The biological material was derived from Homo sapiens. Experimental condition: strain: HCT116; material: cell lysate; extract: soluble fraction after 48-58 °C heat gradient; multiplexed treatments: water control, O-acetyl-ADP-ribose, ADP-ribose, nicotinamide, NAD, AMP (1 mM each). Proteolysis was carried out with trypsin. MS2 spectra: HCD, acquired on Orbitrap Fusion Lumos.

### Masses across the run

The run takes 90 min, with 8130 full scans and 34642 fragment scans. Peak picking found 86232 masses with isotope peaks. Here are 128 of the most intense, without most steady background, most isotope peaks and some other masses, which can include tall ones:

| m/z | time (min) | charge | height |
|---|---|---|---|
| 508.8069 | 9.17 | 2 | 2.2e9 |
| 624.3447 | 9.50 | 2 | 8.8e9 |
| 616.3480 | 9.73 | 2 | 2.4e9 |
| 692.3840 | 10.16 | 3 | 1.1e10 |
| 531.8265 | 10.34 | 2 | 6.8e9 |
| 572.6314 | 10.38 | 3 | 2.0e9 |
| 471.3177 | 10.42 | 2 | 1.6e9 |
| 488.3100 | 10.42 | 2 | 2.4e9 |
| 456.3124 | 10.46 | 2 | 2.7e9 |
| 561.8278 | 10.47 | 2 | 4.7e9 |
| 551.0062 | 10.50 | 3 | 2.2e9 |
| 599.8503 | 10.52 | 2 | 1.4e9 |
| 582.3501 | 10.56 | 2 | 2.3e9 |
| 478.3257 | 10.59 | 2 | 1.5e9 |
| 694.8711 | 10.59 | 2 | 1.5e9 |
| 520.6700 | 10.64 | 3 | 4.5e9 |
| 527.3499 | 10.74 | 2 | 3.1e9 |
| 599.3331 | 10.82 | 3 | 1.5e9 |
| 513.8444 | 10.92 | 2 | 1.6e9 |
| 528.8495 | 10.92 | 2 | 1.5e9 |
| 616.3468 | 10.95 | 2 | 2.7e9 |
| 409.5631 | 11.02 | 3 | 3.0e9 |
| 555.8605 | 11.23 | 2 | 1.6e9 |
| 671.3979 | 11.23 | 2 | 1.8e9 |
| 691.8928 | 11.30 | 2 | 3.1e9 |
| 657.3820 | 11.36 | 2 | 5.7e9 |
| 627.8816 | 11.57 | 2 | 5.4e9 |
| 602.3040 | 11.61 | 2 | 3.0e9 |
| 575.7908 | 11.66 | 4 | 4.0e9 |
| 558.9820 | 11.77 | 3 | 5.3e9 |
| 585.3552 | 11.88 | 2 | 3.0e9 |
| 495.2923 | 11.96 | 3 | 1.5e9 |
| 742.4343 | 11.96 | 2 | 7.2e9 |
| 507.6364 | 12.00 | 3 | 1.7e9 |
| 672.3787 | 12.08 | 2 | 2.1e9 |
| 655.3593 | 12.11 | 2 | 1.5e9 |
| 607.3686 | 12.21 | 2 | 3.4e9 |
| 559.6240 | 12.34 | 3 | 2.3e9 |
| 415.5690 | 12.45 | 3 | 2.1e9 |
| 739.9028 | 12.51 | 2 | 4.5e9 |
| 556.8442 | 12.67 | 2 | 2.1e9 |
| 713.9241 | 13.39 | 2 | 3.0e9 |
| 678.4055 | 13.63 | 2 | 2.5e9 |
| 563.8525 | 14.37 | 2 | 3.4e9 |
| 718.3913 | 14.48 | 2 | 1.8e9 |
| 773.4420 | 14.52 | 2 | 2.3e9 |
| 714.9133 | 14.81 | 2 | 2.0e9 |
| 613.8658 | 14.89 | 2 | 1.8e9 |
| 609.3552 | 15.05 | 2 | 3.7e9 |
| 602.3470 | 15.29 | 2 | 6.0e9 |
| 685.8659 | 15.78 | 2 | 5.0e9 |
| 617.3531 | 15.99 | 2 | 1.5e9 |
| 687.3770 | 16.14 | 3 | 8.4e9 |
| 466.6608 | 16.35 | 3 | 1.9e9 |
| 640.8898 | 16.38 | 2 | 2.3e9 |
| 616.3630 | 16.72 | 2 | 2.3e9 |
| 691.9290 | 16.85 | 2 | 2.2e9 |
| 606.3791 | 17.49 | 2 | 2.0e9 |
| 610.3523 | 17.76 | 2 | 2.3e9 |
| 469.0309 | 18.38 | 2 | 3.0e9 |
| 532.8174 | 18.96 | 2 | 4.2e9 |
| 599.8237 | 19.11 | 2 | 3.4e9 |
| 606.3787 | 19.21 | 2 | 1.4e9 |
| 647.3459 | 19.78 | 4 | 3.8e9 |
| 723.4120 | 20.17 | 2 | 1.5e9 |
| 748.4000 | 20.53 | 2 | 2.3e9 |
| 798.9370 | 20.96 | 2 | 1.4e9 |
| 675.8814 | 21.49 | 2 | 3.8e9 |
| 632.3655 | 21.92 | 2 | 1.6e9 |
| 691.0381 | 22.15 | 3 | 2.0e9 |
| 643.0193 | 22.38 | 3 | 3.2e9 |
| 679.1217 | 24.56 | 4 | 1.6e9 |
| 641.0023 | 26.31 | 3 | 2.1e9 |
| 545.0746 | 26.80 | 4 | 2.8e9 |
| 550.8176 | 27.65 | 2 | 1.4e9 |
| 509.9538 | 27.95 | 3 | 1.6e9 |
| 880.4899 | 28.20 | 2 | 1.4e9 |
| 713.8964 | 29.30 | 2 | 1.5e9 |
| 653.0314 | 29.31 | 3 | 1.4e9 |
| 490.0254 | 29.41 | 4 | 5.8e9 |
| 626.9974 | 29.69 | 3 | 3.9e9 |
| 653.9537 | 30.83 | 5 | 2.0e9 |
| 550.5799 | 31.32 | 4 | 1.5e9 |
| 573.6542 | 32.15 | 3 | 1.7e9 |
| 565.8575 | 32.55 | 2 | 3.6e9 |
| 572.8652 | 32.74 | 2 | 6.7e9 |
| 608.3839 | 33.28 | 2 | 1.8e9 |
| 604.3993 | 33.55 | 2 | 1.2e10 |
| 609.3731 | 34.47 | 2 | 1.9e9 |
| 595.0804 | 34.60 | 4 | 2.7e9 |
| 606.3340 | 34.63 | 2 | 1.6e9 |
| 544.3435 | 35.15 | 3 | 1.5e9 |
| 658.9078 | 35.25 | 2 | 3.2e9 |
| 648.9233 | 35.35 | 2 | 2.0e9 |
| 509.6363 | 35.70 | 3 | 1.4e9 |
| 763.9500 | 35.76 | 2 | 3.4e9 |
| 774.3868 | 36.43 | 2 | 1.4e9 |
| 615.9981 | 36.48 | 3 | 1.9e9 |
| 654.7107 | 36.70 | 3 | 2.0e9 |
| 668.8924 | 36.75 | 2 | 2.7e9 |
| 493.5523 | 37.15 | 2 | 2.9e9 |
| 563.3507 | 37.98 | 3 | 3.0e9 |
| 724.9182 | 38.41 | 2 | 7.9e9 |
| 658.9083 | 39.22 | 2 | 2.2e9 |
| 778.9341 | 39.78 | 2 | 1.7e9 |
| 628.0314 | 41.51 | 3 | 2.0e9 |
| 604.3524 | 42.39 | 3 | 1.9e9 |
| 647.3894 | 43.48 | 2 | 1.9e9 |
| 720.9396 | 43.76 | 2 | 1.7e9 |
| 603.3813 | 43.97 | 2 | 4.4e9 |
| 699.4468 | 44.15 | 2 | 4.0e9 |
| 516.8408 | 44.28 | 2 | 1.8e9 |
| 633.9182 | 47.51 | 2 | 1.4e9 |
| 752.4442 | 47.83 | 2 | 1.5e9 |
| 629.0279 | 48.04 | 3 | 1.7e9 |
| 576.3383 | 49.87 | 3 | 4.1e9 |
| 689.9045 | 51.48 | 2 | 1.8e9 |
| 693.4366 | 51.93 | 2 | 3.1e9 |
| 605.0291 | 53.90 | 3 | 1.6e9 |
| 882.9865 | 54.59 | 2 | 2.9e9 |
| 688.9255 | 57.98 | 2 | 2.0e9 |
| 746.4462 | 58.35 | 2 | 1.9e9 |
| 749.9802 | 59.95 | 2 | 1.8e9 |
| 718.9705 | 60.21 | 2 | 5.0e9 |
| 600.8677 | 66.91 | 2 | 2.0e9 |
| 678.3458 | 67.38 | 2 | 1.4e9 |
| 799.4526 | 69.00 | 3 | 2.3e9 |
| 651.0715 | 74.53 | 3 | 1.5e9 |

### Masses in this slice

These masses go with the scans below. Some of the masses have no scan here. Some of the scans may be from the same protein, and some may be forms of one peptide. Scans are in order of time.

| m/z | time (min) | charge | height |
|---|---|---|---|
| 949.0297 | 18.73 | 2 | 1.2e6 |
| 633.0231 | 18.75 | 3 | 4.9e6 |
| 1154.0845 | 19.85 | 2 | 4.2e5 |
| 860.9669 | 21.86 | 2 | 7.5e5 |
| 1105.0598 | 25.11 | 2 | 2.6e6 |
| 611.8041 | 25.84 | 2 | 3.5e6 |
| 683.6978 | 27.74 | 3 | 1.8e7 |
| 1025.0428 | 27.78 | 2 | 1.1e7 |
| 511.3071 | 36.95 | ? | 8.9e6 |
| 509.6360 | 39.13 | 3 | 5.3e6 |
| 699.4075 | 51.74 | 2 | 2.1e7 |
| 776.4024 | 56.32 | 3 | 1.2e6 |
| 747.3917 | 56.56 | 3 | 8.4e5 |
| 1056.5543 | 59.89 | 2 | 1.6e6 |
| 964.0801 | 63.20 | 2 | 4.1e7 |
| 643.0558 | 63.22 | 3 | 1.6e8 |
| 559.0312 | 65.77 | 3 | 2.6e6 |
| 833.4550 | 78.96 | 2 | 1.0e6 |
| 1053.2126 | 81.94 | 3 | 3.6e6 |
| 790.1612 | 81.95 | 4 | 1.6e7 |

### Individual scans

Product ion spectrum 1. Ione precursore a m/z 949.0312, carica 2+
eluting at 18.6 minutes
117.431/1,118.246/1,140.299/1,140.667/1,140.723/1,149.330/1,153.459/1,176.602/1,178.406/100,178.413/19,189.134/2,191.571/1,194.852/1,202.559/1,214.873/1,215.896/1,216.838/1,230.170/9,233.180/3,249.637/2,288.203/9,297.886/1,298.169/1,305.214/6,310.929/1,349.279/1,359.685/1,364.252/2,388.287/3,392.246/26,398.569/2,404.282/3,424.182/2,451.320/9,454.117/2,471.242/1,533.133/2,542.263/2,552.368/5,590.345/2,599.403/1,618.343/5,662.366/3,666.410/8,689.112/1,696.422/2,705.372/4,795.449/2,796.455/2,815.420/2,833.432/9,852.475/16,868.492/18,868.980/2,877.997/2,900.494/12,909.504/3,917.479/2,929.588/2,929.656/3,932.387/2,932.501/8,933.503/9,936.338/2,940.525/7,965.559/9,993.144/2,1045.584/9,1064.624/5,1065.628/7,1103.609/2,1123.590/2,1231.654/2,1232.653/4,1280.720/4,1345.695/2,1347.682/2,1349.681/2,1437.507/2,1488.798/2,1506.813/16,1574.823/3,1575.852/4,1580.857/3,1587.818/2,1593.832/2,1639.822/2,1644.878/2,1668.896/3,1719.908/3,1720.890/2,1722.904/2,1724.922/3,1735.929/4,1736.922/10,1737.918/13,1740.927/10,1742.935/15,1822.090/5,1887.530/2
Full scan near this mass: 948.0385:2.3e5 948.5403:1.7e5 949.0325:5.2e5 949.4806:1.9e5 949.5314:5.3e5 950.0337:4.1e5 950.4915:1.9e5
Best match: [TMTpro]-SPESQVIGENTK[TMTpro] (99%)
Protein: Isoform 2 of Zinc finger Ran-binding domain-containing protein 2 (ZRANB2, O95218-2)
What each peak is: 392.246 [b1], 852.475 [y5], 833.432 [b5], 451.320 [y1], 965.559 [y6], 1045.584 [b7], 933.503 [b6 13C], 666.410 [y3], 932.501 [b6], 940.525 [parent-NH3++], 1065.628 [y7 13C], 305.214 [cleaved tag], 552.368 [y2], 1064.624 [y7], 618.343 [b3], 705.372 [b4], 1488.798 [y11-NH3], 364.252 [a1], 815.420 [b5-H2O], 1345.695 [b10], 1231.654 [b9], 590.345 [a3], 795.449 [y4]

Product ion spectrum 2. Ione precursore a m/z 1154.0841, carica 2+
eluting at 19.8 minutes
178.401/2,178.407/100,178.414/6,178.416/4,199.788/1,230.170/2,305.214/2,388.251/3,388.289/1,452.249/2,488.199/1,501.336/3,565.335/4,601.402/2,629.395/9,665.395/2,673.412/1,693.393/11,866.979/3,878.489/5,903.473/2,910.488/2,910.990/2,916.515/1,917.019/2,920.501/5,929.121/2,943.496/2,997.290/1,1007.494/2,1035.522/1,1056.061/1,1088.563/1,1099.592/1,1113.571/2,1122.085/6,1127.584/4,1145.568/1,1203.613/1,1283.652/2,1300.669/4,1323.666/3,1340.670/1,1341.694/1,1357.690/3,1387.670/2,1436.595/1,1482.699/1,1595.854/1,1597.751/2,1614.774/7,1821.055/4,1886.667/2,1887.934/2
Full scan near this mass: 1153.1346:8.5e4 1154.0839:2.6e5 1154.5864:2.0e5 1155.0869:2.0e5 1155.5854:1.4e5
Best match: [TMTpro]-M[Oxidation]LQPC[Carbamidomethyl]GPPADK[TMTpro]PEEN (99%)
Protein: Splicing factor 3B subunit 5 (SF3B5, Q9BWJ5)
What each peak is: 693.393 [b3], 629.395 [b3-CH4SO], 1614.774 [y12], 1122.085 [parent-CH4SO++], 920.501 [y5], 1300.669 [y9], 565.335 [b2], 1357.690 [y10], 1323.666 [b10-CH4SO], 501.336 [b2-CH4SO], 1597.751 [y12-NH3], 903.473 [y5-NH3], 1387.670 [b10], 305.214 [cleaved tag], 943.496 [b6-CH4SO], 910.990 [b11++ 13C], 452.249 [b1], 665.395 [a3], 1007.494 [b6], 1283.652 [y9-NH3], 910.488 [b11++], 1035.522 [y6], 1203.613 [y8], 1340.670 [y10-NH3], 1088.563 [y7-H2O], 1145.568 [parent-NH3++], 488.199 [y4]

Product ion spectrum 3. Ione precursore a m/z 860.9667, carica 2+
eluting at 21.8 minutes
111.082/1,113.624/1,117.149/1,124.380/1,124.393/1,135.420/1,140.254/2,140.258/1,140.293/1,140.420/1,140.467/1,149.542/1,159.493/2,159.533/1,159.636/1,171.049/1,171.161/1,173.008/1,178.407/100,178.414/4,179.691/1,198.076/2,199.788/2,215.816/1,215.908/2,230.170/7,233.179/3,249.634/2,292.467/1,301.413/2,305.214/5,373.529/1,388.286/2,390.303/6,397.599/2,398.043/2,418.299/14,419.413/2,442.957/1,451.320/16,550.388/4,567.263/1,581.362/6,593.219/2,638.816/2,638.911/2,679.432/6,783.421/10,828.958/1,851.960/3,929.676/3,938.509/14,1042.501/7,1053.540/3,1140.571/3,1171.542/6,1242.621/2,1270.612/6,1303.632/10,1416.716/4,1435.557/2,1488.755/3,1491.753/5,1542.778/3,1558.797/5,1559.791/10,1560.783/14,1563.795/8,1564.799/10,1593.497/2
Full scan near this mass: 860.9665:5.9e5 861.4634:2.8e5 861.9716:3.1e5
Best match: [TMTpro]-IYSDGSDEVK[TMTpro] (99%)
Protein: Protein SGT1 homolog (SUGT1, Q9Y2Z0)
What each peak is: 451.320 [y1], 418.299 [b1], 938.509 [y6], 783.421 [b4], 1303.632 [y9], 1042.501 [b7], 679.432 [y3], 1270.612 [b9], 390.303 [a1], 581.362 [b2], 1171.542 [b8], 305.214 [cleaved tag], 550.388 [y2], 1140.571 [y8], 1053.540 [y7], 851.960 [parent-H2O++], 1242.621 [a9]

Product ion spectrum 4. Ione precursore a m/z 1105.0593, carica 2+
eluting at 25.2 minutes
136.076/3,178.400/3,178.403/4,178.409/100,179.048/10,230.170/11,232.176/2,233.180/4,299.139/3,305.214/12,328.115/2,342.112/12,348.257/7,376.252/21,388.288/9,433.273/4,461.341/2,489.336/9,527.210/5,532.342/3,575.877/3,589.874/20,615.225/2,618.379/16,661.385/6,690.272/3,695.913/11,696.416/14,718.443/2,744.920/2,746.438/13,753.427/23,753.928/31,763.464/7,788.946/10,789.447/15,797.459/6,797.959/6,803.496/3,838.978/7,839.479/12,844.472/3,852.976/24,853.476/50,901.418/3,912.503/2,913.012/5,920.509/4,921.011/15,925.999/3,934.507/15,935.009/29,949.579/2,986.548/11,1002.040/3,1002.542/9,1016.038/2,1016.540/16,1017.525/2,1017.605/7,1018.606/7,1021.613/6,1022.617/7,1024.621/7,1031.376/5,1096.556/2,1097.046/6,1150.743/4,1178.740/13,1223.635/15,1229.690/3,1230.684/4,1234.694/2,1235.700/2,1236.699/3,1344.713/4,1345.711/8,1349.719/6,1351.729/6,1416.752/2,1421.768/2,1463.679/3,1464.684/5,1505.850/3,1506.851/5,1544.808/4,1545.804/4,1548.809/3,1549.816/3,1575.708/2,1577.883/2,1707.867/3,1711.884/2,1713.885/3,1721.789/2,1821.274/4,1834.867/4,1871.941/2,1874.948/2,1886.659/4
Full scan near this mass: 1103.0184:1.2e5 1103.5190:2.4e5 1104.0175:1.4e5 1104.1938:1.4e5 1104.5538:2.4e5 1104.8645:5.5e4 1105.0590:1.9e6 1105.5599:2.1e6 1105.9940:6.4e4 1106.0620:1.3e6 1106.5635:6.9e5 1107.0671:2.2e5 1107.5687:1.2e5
Best match: [TMTpro]-ALEQK[TMTpro]PDDAQYYC[Carbamidomethyl] (99%)
Protein: Protein SGT1 homolog (SUGT1, Q9Y2Z0)
What each peak is: 753.928 [b8++ 13C], 935.009 [b11++ 13C], 852.976 [b10++], 753.427 [b8++], 376.252 [b1], 618.379 [b3], 789.447 [b9++ 13C], 934.507 [b11++], 696.416 [b7++ 13C], 746.438 [b4], 1178.740 [b5], 305.214 [cleaved tag], 342.112 [y2], 695.913 [b7++], 788.946 [b9++], 179.048 [y1], 489.336 [b2], 348.257 [a1], 1031.376 [y8], 1506.851 [b8 13C], 1464.684 [y9 13C], 527.210 [int(PDDAQ)], 1150.743 [a5], 1463.679 [y9], 136.076 [immonium Y], 925.999 [b11-NH3++], 803.496 [int(LEQK[TMTpro])], 1505.850 [b8], 690.272 [int(PDDAQY)], 615.225 [y4-H2O], 328.115 [int(PDD)], 718.443 [a4], 744.920 [b8-NH3++], 461.341 [a2], 1096.556 [parent-NH3++], 1016.038 [b12++]

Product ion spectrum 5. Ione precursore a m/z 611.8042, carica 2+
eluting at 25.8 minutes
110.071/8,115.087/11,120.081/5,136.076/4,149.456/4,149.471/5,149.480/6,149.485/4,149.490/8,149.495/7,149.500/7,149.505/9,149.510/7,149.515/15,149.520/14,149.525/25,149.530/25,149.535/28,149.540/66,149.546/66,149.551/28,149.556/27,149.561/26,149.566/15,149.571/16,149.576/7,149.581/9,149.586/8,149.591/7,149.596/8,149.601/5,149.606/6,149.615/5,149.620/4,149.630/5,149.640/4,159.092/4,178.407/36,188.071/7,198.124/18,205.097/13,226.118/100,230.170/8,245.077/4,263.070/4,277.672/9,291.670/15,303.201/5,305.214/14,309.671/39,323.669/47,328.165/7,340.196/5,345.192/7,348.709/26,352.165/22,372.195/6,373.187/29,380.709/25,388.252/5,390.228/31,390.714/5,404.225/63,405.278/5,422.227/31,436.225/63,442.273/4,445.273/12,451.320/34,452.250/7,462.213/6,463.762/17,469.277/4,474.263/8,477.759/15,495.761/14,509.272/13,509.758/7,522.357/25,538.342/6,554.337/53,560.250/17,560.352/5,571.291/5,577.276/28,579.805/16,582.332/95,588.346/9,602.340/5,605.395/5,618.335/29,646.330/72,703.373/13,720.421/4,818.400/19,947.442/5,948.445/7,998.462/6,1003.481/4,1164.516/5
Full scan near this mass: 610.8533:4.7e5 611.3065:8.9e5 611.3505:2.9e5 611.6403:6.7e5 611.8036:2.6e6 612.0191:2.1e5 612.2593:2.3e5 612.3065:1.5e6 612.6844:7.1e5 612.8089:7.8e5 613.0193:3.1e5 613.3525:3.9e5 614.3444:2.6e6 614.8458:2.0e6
Best match: [TMTpro]-M[Oxidation]GHPQFW (99%)
Protein: D-glutamate cyclase, mitochondrial (DGLUCY, Q7Z3D6)
What each peak is: 582.332 [b3-CH4SO], 646.330 [b3], 436.225 [b5++], 618.335 [a3], 577.276 [y4], 352.165 [y2], 560.250 [y4-NH3], 579.805 [parent-CH4SO++], 305.214 [cleaved tag], 205.097 [y1], 509.272 [b2], 445.273 [b2-CH4SO], 110.071 [immonium H], 452.250 [b1], 509.758 [b6++], 372.195 [b4++], 462.213 [y3-H2O], 120.081 [immonium F], 159.092 [immonium W]

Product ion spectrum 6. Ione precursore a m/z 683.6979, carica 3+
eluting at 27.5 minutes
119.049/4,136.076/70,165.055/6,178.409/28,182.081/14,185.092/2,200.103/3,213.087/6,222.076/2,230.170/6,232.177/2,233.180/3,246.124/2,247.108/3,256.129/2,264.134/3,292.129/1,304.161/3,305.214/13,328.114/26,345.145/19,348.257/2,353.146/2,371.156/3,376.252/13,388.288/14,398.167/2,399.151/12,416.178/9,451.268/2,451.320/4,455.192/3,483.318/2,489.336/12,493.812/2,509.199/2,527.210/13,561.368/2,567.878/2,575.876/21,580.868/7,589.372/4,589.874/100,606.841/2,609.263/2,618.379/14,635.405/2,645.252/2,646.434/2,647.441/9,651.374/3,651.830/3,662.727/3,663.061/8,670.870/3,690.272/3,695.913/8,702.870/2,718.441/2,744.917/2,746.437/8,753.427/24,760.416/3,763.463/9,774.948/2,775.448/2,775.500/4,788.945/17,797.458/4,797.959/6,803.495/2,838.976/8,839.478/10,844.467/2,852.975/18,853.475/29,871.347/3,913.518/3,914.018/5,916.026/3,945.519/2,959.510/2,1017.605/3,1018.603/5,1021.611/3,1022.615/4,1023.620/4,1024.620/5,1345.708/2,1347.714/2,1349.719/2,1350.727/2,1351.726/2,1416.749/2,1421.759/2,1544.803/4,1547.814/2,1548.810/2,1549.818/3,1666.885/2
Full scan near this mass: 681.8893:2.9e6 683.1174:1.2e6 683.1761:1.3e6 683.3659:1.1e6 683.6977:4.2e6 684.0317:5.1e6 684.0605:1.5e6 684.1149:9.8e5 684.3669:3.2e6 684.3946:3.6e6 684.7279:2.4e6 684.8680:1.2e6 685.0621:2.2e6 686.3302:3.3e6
Relative to scan 4, this peptide measures about 160.03 Da lighter. The peaks in common include that scan's b1, b2, b3, b4, b7++, b8++, b9++ and b10++. Moved by the same mass: that scan's y2 to 182.081 (y1 here), y8 to 871.347 (y7 here).
Best match: [TMTpro]-ALEQK[TMTpro]PDDAQYY (99%)
Protein: Protein SGT1 homolog (SUGT1, Q9Y2Z0)
What each peak is: 589.874 [b5++], 136.076 [immonium Y], 853.475 [b10++ 13C], 328.114 [int(PDD)], 753.427 [b8++], 345.145 [y2], 852.975 [b10++], 788.945 [b9++], 618.379 [b3], 182.081 [y1], 376.252 [b1], 527.210 [y4-NH3], 305.214 [cleaved tag], 399.151 [int(PDDA)], 489.336 [b2], 746.437 [b4], 695.913 [b7++], 580.868 [b5-H2O++], 213.087 [int(PD)], 455.192 [y3-H2O], 264.134 [int(QY-CO)], 871.347 [y7], 200.103 [int(AQ)], 760.416 [int(K[TMTpro]PDD)], 690.272 [int(PDDAQY)], 348.257 [a1], 844.467 [b10-NH3++], 803.495 [int(LEQK[TMTpro])], 744.917 [b8-NH3++], 718.441 [a4], 561.368 [int(QK[TMTpro])], 185.092 [int(PD-CO)], 292.129 [int(QY)]

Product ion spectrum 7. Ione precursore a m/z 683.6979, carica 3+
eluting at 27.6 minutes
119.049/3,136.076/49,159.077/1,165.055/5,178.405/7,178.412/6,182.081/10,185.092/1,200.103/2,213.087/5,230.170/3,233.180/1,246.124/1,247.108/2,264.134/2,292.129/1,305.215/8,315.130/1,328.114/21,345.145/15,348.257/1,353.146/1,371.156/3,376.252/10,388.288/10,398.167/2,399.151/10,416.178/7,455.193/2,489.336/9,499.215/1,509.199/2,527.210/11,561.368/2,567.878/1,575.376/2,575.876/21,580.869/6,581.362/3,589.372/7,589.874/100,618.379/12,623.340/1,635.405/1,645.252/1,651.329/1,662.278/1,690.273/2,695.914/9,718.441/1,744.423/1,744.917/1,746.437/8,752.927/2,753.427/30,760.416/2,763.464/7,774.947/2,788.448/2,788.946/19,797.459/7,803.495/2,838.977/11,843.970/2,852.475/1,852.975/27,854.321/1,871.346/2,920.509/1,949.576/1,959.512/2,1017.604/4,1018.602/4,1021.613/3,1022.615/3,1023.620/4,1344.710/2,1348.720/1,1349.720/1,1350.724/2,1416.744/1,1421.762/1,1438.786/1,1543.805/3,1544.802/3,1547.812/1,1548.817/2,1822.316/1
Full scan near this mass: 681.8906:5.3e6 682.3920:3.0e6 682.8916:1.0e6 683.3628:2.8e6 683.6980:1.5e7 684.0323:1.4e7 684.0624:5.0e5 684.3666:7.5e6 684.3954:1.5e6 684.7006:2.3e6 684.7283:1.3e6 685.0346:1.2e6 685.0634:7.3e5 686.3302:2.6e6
The same precursor as scan 6 and at about the same time. Shared peaks include scan 6's b5++, b7++, b8++, b9++, b10++, y1, y2 and y7.
Best match: [TMTpro]-ALEQK[TMTpro]PDDAQYY (99%)
Protein: Protein SGT1 homolog (SUGT1, Q9Y2Z0)
What each peak is: 589.874 [b5++], 136.076 [immonium Y], 753.427 [b8++], 852.975 [b10++], 328.114 [int(PDD)], 788.946 [b9++], 345.145 [y2], 618.379 [b3], 527.210 [y4-NH3], 376.252 [b1], 399.151 [int(PDDA)], 182.081 [y1], 489.336 [b2], 695.914 [b7++], 746.437 [b4], 305.215 [cleaved tag], 580.869 [b5-H2O++], 213.087 [int(PD)], 581.362 [b5-NH3++], 455.193 [y3-H2O], 871.346 [y7], 690.273 [int(PDDAQY)], 200.103 [int(AQ)], 264.134 [int(QY-CO)], 561.368 [int(QK[TMTpro])], 843.970 [b10-H2O++], 803.495 [int(LEQK[TMTpro])], 760.416 [int(K[TMTpro]PDD)], 744.917 [b8-NH3++], 348.257 [a1], 185.092 [int(PD-CO)], 854.321 [y7-NH3], 744.423 [b8-H2O++], 292.129 [int(QY)], 718.441 [a4], 315.130 [int(DAQ)]

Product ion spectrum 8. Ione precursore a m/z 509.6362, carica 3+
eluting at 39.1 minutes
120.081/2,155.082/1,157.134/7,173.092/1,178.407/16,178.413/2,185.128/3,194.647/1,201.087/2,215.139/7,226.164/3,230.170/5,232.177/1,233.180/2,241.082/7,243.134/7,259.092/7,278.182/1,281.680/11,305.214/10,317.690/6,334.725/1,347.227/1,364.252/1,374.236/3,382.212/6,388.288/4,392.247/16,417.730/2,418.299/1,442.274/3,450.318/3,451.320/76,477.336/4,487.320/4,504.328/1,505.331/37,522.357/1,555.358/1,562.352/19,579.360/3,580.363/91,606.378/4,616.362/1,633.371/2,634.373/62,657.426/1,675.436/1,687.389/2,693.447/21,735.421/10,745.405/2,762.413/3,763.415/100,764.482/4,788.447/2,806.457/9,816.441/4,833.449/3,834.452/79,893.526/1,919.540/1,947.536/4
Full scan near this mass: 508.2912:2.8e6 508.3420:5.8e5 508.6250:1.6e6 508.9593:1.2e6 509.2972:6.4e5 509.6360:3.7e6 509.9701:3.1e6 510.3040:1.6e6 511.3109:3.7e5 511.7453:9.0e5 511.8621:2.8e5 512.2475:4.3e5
Best match: [TMTpro]-SLEEALEK[TMTpro] (99%)
Protein: D-glutamate cyclase, mitochondrial (DGLUCY, Q7Z3D6)
What each peak is: 763.415 [b4], 580.363 [y2], 834.452 [b5], 451.320 [y1], 634.373 [b3], 505.331 [b2], 693.447 [y3], 562.352 [y2-H2O], 392.247 [b1], 281.680 [y2-H2O++], 735.421 [a4], 305.214 [cleaved tag], 806.457 [a5], 157.134 [int(AL-CO)], 215.139 [int(LE-CO)], 243.134 [int(LE)], 241.082 [int(EE-H2O)], 259.092 [int(EE)], 606.378 [a3], 764.482 [y4], 487.320 [b2-H2O], 816.441 [b5-H2O], 477.336 [a2], 947.536 [b6], 226.164 [y1++], 374.236 [y4-NH3++], 185.128 [int(AL)], 745.405 [b4-H2O], 201.087 [int(EA)], 173.092 [int(EA-CO)], 347.227 [y3++], 919.540 [a6], 893.526 [y5], 616.362 [b3-H2O], 364.252 [a1], 675.436 [y3-H2O]

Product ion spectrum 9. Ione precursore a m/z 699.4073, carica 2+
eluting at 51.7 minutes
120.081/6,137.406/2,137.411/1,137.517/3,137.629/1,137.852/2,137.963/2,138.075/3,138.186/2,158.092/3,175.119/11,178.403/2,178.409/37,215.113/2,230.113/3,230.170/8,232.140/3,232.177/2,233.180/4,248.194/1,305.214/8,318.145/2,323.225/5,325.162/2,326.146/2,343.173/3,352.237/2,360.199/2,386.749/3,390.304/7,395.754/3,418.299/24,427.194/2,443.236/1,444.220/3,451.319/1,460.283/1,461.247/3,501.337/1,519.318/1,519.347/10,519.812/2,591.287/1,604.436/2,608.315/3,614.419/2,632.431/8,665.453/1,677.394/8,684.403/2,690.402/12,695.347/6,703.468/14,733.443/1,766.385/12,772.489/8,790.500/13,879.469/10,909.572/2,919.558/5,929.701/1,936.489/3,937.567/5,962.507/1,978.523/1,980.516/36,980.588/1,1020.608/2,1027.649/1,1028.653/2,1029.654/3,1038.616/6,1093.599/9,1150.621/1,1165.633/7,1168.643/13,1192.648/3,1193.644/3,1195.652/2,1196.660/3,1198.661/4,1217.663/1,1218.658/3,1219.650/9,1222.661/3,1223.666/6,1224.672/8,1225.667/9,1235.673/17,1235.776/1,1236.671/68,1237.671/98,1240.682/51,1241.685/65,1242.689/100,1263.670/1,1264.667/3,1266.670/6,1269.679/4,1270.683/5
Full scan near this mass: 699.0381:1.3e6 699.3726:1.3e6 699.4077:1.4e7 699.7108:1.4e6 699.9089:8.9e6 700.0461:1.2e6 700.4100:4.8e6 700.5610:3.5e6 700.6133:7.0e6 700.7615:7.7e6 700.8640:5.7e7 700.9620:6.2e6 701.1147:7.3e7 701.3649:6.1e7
Best match: [TMTpro]-LTLASFTQGR (99%)
Protein: FK506-binding protein-like (FKBPL, Q9UIM3)
What each peak is: 980.516 [y9], 418.299 [b1], 703.468 [b4], 790.500 [b5], 766.385 [y7], 690.402 [parent-H2O++], 175.119 [y1], 879.469 [y8], 519.347 [b2], 632.431 [b3], 772.489 [b5-H2O], 305.214 [cleaved tag], 390.304 [a1], 695.347 [y6], 1038.616 [b7], 120.081 [immonium F], 919.558 [b6-H2O], 937.567 [b6], 444.220 [y4-NH3], 608.315 [y5], 232.140 [y2], 158.092 [y1-NH3], 461.247 [y4], 343.173 [y3-NH3], 360.199 [y3], 1020.608 [b7-H2O], 909.572 [a6], 215.113 [y2-NH3], 614.419 [b3-H2O], 604.436 [a3], 962.507 [y9-H2O], 443.236 [y4-H2O], 501.337 [b2-H2O], 591.287 [y5-NH3]

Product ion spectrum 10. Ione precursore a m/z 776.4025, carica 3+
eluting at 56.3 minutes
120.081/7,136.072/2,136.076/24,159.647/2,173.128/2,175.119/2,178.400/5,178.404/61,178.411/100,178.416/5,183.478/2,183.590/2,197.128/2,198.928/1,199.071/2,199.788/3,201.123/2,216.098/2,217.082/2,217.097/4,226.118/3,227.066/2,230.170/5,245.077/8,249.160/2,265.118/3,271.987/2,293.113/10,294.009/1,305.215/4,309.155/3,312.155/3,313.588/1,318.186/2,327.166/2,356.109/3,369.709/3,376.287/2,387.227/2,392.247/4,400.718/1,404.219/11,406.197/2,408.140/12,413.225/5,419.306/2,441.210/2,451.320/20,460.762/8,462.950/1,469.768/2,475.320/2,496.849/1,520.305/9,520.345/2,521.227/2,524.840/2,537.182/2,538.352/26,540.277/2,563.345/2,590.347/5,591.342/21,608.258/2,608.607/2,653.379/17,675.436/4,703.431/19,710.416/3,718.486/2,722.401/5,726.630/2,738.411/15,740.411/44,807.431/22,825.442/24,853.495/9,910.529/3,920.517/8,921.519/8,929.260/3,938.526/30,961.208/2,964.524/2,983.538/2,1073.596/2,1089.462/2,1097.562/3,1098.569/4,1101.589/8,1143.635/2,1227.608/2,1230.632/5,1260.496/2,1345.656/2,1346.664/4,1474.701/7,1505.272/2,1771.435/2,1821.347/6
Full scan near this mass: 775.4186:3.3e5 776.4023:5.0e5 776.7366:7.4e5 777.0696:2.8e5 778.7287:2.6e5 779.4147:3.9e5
Best match: [TMTpro]-SQAFSLYEDEISDSK[TMTpro] (99%)
Protein: Vacuolar protein sorting-associated protein 35 (VPS35, Q96QK1)
What each peak is: 740.411 [y4], 938.526 [b6], 538.352 [y2], 136.076 [immonium Y], 825.442 [b5], 807.431 [b5-H2O], 591.342 [b3], 451.320 [y1], 653.379 [y3], 738.411 [b4], 408.140 [int(YED)], 293.113 [int(YE)], 853.495 [y5], 520.305 [b2], 245.077 [int(ED)], 921.519 [b6-H2O 13C], 1101.589 [b7], 920.517 [b6-H2O], 120.081 [immonium F], 1474.701 [b10], 1230.632 [b8], 722.401 [y4-H2O], 1098.569 [y7 13C], 392.247 [b1], 1346.664 [b9 13C], 305.215 [cleaved tag], 710.416 [a4], 1097.562 [y7], 265.118 [int(YE-CO)], 910.529 [a6], 540.277 [y7-H2O++], 1345.656 [b9], 318.186 [y3-H2O++], 201.123 [int(SL)], 521.227 [int(LYED)], 964.524 [y6-H2O], 406.197 [int(LYE)], 537.182 [int(YEDE)], 520.345 [y2-H2O], 563.345 [a3], 1073.596 [a7], 217.082 [int(ED-CO)], 227.066 [int(ED-H2O)], 173.128 [int(SL-CO)]

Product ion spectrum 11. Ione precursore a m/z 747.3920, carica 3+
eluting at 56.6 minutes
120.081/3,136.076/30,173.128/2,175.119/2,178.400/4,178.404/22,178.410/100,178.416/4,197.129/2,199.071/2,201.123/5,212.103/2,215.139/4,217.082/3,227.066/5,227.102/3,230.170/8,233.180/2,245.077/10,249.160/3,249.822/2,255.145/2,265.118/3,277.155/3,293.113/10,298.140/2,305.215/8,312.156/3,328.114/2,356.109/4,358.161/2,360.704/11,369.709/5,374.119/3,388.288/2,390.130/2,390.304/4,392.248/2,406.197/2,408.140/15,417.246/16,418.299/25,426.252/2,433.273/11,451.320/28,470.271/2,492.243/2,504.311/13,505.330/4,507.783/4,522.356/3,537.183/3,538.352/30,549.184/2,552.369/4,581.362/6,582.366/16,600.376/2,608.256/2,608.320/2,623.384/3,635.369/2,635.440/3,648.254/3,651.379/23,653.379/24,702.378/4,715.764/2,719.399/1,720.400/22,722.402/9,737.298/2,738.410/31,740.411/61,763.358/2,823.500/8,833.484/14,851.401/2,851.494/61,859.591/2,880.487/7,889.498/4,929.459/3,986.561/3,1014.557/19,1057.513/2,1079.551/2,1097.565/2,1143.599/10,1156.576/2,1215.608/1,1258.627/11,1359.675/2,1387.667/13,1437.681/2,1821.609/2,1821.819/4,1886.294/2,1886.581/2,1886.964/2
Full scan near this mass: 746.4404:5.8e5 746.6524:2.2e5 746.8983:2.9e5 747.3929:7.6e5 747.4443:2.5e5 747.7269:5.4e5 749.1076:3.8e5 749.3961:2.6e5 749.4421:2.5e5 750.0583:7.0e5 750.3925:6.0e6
Against scan 10, this peptide measures about 87.03 Da lighter. The peaks in common include scan 10's y1, y2, y3, y4 and y7. Moved by the same mass: that scan's b2 to 433.273 (b1 here), b3 to 504.311 (b2 here), b4 to 651.379 (b3 here), b5 to 738.410 (b4 here), b6 to 851.494 (b5 here).
Best match: [TMTpro]-QAFSLYEDEISDSK[TMTpro] (99%)
Protein: Vacuolar protein sorting-associated protein 35 (VPS35, Q96QK1)
What each peak is: 740.411 [y4], 851.494 [b5], 738.410 [b4], 136.076 [immonium Y], 538.352 [y2], 451.320 [y1], 653.379 [y3], 651.379 [b3], 720.400 [b4-H2O], 1014.557 [b6], 408.140 [int(YED)], 833.484 [b5-H2O], 504.311 [b2], 1387.667 [b9], 1258.627 [b8], 433.273 [b1], 245.077 [int(ED)], 293.113 [int(YE)], 1143.599 [b7], 722.402 [y4-H2O], 305.215 [cleaved tag], 823.500 [a5], 227.066 [int(ED-H2O)], 201.123 [int(SL)], 356.109 [int(EDE-H2O)], 623.384 [a3], 120.081 [immonium F], 249.160 [int(LY-CO)], 374.119 [int(EDE)], 217.082 [int(ED-CO)], 265.118 [int(YE-CO)], 986.561 [a6], 537.183 [int(YEDE)], 277.155 [int(LY)], 1097.565 [y7], 635.369 [y3-H2O], 358.161 [int(DEI)], 1079.551 [y7-H2O], 1359.675 [a9], 173.128 [int(SL-CO)], 406.197 [int(LYE)], 390.130 [int(YED-H2O)]

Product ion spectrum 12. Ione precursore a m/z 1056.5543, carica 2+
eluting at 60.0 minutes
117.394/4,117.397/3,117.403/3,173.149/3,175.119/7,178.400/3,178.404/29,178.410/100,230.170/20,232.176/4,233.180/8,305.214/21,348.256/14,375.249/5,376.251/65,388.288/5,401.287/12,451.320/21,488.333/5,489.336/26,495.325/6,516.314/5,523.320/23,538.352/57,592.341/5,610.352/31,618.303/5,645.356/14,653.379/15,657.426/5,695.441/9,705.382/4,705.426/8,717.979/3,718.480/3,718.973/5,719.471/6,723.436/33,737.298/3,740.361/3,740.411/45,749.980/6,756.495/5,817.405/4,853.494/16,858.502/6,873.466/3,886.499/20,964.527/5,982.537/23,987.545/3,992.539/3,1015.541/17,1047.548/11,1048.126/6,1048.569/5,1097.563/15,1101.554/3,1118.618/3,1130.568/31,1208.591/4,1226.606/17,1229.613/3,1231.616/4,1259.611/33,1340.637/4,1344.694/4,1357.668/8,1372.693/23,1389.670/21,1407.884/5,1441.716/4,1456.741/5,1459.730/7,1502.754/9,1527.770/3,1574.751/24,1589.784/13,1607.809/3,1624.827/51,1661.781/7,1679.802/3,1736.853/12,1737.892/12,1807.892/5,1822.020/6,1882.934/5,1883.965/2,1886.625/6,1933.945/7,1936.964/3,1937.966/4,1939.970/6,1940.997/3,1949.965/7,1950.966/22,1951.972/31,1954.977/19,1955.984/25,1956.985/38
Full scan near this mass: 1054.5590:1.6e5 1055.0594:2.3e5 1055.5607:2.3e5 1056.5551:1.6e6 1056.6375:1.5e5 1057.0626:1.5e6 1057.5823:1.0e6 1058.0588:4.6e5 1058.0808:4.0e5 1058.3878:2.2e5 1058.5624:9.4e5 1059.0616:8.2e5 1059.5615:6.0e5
Compared with scan 11, this peptide measures about 128.06 Da lighter. Recurring here: scan 11's y1, y2, y3, y4 and y7. Moved by the same mass: that scan's b2 to 376.251 (b1 here), b3 to 523.320 (b2 here), b4 to 610.352 (b3 here), b5 to 723.436 (b4 here), b6 to 886.499 (b5 here).
Best match: [TMTpro]-AFSLYEDEISDSK[TMTpro] (99%)
Protein: Vacuolar protein sorting-associated protein 35 (VPS35, Q96QK1)
What each peak is: 376.251 [b1], 538.352 [y2], 740.411 [y4], 723.436 [b4], 1259.611 [b8], 610.352 [b3], 1130.568 [b7], 1574.751 [b11], 1372.693 [b9], 982.537 [y6], 523.320 [b2], 451.320 [y1], 305.214 [cleaved tag], 1389.670 [y9], 886.499 [b5], 1226.606 [y8], 1015.541 [b6], 853.494 [y5], 1097.563 [y7], 653.379 [y3], 348.256 [a1], 1589.784 [y11], 1736.853 [y12], 1047.548 [parent-H2O++], 695.441 [a4], 1502.754 [y10], 705.426 [b4-H2O], 1459.730 [b10], 1661.781 [b12], 858.502 [a5], 495.325 [a2], 964.527 [y6-H2O], 592.341 [b3-H2O], 1231.616 [a8], 1208.591 [y8-H2O], 1441.716 [b10-H2O], 1344.694 [a9], 987.545 [a6]

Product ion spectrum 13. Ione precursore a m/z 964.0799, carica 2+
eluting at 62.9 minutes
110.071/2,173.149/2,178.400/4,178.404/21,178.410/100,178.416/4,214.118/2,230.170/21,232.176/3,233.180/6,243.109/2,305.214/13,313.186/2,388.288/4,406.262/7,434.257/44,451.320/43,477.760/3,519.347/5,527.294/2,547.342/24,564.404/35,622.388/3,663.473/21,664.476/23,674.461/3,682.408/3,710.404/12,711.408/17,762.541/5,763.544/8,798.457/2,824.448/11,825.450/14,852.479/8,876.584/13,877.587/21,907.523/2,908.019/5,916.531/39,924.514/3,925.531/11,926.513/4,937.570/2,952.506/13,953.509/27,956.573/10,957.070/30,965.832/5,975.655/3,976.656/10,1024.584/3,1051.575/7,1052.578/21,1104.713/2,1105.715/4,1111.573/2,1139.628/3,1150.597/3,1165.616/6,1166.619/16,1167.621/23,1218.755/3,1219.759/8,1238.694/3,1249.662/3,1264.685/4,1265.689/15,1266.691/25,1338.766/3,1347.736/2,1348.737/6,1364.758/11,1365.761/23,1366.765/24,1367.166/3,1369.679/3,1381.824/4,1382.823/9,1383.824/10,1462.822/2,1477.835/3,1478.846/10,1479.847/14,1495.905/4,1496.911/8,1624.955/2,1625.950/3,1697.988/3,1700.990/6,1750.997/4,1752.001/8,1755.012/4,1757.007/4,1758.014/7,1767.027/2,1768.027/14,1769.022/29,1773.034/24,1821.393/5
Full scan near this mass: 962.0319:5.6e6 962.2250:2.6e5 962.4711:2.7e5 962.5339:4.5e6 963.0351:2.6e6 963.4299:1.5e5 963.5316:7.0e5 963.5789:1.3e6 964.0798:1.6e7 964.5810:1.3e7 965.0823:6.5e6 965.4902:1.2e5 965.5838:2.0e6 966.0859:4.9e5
Best match: [TMTpro]-EIYNQVNVVLK[TMTpro] (99%)
Protein: CYFIP-related Rac1 interactor B (CYRIB, Q9NUQ9)
What each peak is: 434.257 [b1], 451.320 [y1], 564.404 [y2], 547.342 [b2], 663.473 [y3], 305.214 [cleaved tag], 952.506 [b5], 876.584 [y5], 710.404 [b3], 824.448 [b4], 1051.575 [b6], 406.262 [a1], 1165.616 [b7], 762.541 [y4], 519.347 [a2], 1264.685 [b8], 975.655 [y6], 924.514 [a5], 682.408 [a3], 313.186 [int(VNV)]

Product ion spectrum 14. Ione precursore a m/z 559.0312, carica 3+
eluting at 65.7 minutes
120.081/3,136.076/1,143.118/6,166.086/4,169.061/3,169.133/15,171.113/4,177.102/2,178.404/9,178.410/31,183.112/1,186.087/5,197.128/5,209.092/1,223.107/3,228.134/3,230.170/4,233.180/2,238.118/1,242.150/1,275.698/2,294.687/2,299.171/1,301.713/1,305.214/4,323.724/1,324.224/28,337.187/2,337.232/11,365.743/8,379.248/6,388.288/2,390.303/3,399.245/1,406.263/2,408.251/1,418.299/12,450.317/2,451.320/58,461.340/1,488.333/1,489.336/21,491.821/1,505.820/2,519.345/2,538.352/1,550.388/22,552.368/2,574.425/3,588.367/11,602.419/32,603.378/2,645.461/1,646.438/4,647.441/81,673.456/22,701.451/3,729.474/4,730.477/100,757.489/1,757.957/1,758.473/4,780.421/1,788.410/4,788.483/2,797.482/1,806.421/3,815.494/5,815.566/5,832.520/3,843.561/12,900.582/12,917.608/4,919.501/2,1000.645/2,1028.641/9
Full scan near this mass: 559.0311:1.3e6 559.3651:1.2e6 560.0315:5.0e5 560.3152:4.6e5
Best match: [TMTpro]-LALAGIGQPVK[TMTpro] (99%)
Protein: Targeting protein for Xklp2 (TPX2, Q9ULW0)
What each peak is: 730.477 [b5], 647.441 [y3], 451.320 [y1], 602.419 [b3], 324.224 [y3++], 550.388 [y2], 673.456 [b4], 489.336 [b2], 169.133 [int(PV-CO)], 418.299 [b1], 900.582 [b7], 843.561 [b6], 1028.641 [b8], 143.118 [int(GI-CO)], 815.494 [y5-NH3], 197.128 [int(PV)], 186.087 [int(GQ)], 815.566 [a6], 305.214 [cleaved tag], 171.113 [int(GI)], 758.473 [y4-NH3], 832.520 [y5], 574.425 [a3], 390.303 [a1], 228.134 [int(GIG)], 275.698 [y2++], 1000.645 [a8], 645.461 [a4], 299.171 [int(IGQ)], 242.150 [int(LAG)], 408.251 [y5-NH3++], 461.340 [a2], 757.489 [y4-H2O]

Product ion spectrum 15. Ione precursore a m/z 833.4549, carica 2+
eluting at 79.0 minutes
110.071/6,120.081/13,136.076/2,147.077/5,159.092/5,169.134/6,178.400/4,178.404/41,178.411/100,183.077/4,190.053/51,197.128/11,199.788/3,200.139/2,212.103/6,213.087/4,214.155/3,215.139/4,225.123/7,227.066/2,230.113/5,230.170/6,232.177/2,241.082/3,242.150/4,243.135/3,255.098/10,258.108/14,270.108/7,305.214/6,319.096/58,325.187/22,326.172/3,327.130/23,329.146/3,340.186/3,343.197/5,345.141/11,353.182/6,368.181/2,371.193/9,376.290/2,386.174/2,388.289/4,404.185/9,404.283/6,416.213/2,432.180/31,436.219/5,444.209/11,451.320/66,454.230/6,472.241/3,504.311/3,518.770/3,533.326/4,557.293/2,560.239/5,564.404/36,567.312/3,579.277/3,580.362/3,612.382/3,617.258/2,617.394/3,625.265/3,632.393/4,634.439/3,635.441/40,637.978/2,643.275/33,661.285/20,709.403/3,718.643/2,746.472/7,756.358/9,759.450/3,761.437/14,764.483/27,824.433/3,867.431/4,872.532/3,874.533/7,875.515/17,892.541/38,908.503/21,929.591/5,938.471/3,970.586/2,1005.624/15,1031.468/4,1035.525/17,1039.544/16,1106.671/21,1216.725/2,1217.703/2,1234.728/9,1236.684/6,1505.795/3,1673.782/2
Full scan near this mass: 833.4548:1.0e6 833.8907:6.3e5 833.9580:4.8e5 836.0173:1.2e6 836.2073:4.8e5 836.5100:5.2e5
Best match: [Acetyl]-M[Oxidation]ELQTLQEALK[TMTpro] (99%)
Protein: PHD finger protein 21A (PHF21A, Q96BD5)
What each peak is: 451.320 [y1], 319.096 [b2], 190.053 [b1], 635.441 [y3], 892.541 [y5], 564.404 [y2], 643.275 [b5-H2O], 432.180 [b3], 764.483 [y4], 325.187 [int(LQT-H2O)], 1106.671 [y7], 661.285 [b5], 875.515 [y5-NH3], 1005.624 [y6], 258.108 [int(QE)], 197.128 [int(TL-H2O)], 255.098 [b2-CH4SO], 371.193 [int(ELQ)], 756.358 [b6-H2O], 404.185 [a3], 1234.728 [y8], 874.533 [y5-H2O], 225.123 [int(EL-H2O)], 746.472 [y4-H2O], 353.182 [int(ELQ-H2O)], 305.214 [cleaved tag], 212.103 [int(QT-H2O)], 343.197 [int(LQT)], 230.113 [int(QT)], 560.239 [b4], 215.139 [int(TL)], 242.150 [int(LQ)], 1031.468 [b8], 214.155 [int(LQ-CO)], 329.146 [int(QEA)], 472.241 [int(ELQT)], 243.135 [int(EL)], 1216.725 [y8-H2O], 1217.703 [y8-NH3], 368.181 [b3-CH4SO]

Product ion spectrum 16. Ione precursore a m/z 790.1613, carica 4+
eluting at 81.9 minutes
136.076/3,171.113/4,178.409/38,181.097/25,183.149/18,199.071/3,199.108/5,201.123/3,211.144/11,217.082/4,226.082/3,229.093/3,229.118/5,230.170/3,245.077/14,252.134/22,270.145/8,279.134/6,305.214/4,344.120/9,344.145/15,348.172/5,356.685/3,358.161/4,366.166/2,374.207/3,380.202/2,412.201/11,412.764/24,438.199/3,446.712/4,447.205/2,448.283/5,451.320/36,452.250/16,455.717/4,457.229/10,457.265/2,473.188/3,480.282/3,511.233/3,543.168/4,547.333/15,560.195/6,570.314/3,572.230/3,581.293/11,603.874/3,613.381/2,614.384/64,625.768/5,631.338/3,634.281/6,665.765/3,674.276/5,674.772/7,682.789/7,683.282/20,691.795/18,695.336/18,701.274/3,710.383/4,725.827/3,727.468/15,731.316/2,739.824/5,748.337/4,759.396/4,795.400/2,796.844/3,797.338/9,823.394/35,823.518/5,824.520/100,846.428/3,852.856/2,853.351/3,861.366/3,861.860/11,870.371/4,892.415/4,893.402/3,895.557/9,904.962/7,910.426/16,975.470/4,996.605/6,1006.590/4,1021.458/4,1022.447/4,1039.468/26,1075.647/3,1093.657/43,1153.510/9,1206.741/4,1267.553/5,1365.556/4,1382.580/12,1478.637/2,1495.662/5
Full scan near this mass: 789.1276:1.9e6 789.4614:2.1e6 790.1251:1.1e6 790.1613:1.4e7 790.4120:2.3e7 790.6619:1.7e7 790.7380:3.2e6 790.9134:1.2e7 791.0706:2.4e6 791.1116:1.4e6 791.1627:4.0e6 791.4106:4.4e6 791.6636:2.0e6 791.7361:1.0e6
Best match: [TMTpro]-M[Oxidation]ENQSENNDIDEVIIPTAPLYK[TMTpro] (99%)
Protein: Tumor susceptibility gene 101 protein (TSG101, Q99816)
What each peak is: 824.520 [y4], 614.384 [y2], 1093.657 [y7], 451.320 [y1], 823.394 [b4], 1039.468 [b6], 181.097 [int(PT-H2O)], 412.764 [y4++], 252.134 [int(PTA-H2O)], 183.149 [int(IP-CO)], 695.336 [b3], 910.426 [b5], 452.250 [b1], 547.333 [y7++], 727.468 [y3], 344.145 [int(DID)], 245.077 [int(DE)], 1382.580 [b9], 211.144 [int(IP)], 581.293 [b2], 457.229 [int(IDEV)], 344.120 [int(NND)], 895.557 [y5], 1153.510 [b7], 270.145 [int(PTA)], 996.605 [y6], 199.108 [int(PT)], 448.283 [y5++], 1267.553 [b8], 1495.662 [b10], 229.118 [int(DI)], 975.470 [b6-CH4SO], 759.396 [b4-CH4SO], 1206.741 [y8], 1022.447 [b6-NH3], 358.161 [int(IDE)], 217.082 [int(SE)], 1021.458 [b6-H2O], 305.214 [cleaved tag], 171.113 [int(PT-CO)], 1365.556 [b9-NH3], 892.415 [b5-H2O], 229.093 [int(NN)], 1075.647 [y7-H2O], 893.402 [b5-NH3], 480.282 [int(PTAPL)], 603.874 [y8++], 631.338 [b3-CH4SO], 201.123 [int(DI-CO)], 473.188 [int(DIDE)], 199.071 [int(SE-H2O)], 136.076 [immonium Y], 374.207 [int(PLY)], 846.428 [b5-CH4SO], 1478.637 [b10-NH3], 795.400 [a4]

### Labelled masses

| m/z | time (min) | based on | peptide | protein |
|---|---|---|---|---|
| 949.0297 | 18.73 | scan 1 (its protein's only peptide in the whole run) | [TMTpro]-SPESQVIGENTK[TMTpro] | ZRANB2 (rests on one peptide) |
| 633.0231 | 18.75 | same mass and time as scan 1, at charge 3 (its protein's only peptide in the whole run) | [TMTpro]-SPESQVIGENTK[TMTpro] | ZRANB2 (rests on one peptide) |
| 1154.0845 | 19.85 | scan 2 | [TMTpro]-M[Oxidation]LQPC[Carbamidomethyl]GPPADK[TMTpro]PEEN | SF3B5 |
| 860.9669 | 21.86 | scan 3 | [TMTpro]-IYSDGSDEVK[TMTpro] | SUGT1 |
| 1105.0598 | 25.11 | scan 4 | [TMTpro]-ALEQK[TMTpro]PDDAQYYC[Carbamidomethyl] | SUGT1 |
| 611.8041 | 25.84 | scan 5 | [TMTpro]-M[Oxidation]GHPQFW | DGLUCY |
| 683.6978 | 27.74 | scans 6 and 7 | [TMTpro]-ALEQK[TMTpro]PDDAQYY | SUGT1 |
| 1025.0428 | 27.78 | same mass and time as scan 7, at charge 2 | [TMTpro]-ALEQK[TMTpro]PDDAQYY | SUGT1 |
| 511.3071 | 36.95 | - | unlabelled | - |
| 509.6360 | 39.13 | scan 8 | [TMTpro]-SLEEALEK[TMTpro] | DGLUCY |
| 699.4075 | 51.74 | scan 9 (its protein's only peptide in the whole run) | [TMTpro]-LTLASFTQGR | FKBPL (rests on one peptide) |
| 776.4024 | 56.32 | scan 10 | [TMTpro]-SQAFSLYEDEISDSK[TMTpro] | VPS35 |
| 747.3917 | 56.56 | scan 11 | [TMTpro]-QAFSLYEDEISDSK[TMTpro] | VPS35 |
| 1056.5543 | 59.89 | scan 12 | [TMTpro]-AFSLYEDEISDSK[TMTpro] | VPS35 |
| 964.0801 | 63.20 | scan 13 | [TMTpro]-EIYNQVNVVLK[TMTpro] | CYRIB |
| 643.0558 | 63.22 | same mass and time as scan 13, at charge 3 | [TMTpro]-EIYNQVNVVLK[TMTpro] | CYRIB |
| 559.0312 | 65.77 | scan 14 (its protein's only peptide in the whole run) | [TMTpro]-LALAGIGQPVK[TMTpro] | TPX2 (rests on one peptide) |
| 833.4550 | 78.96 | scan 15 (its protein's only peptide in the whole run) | [Acetyl]-M[Oxidation]ELQTLQEALK[TMTpro] | PHF21A (rests on one peptide) |
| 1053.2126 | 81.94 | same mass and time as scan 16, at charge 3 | [TMTpro]-M[Oxidation]ENQSENNDIDEVIIPTAPLYK[TMTpro] | TSG101 |
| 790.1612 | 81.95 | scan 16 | [TMTpro]-M[Oxidation]ENQSENNDIDEVIIPTAPLYK[TMTpro] | TSG101 |

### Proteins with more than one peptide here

- Scans 3, 4, 6 and 7: 3 peptides of Protein SGT1 homolog (SUGT1, Q9Y2Z0). These scans cover residues 37-49 and 316-325 of its 365 residues.
- Scans 5 and 8: 2 peptides of D-glutamate cyclase, mitochondrial (DGLUCY, Q7Z3D6). These scans cover residues 87-93 and 127-134 of its 616 residues.
- Scans 10, 11 and 12: 3 peptides of Vacuolar protein sorting-associated protein 35 (VPS35, Q96QK1). These scans cover residues 608-622 of its 796 residues.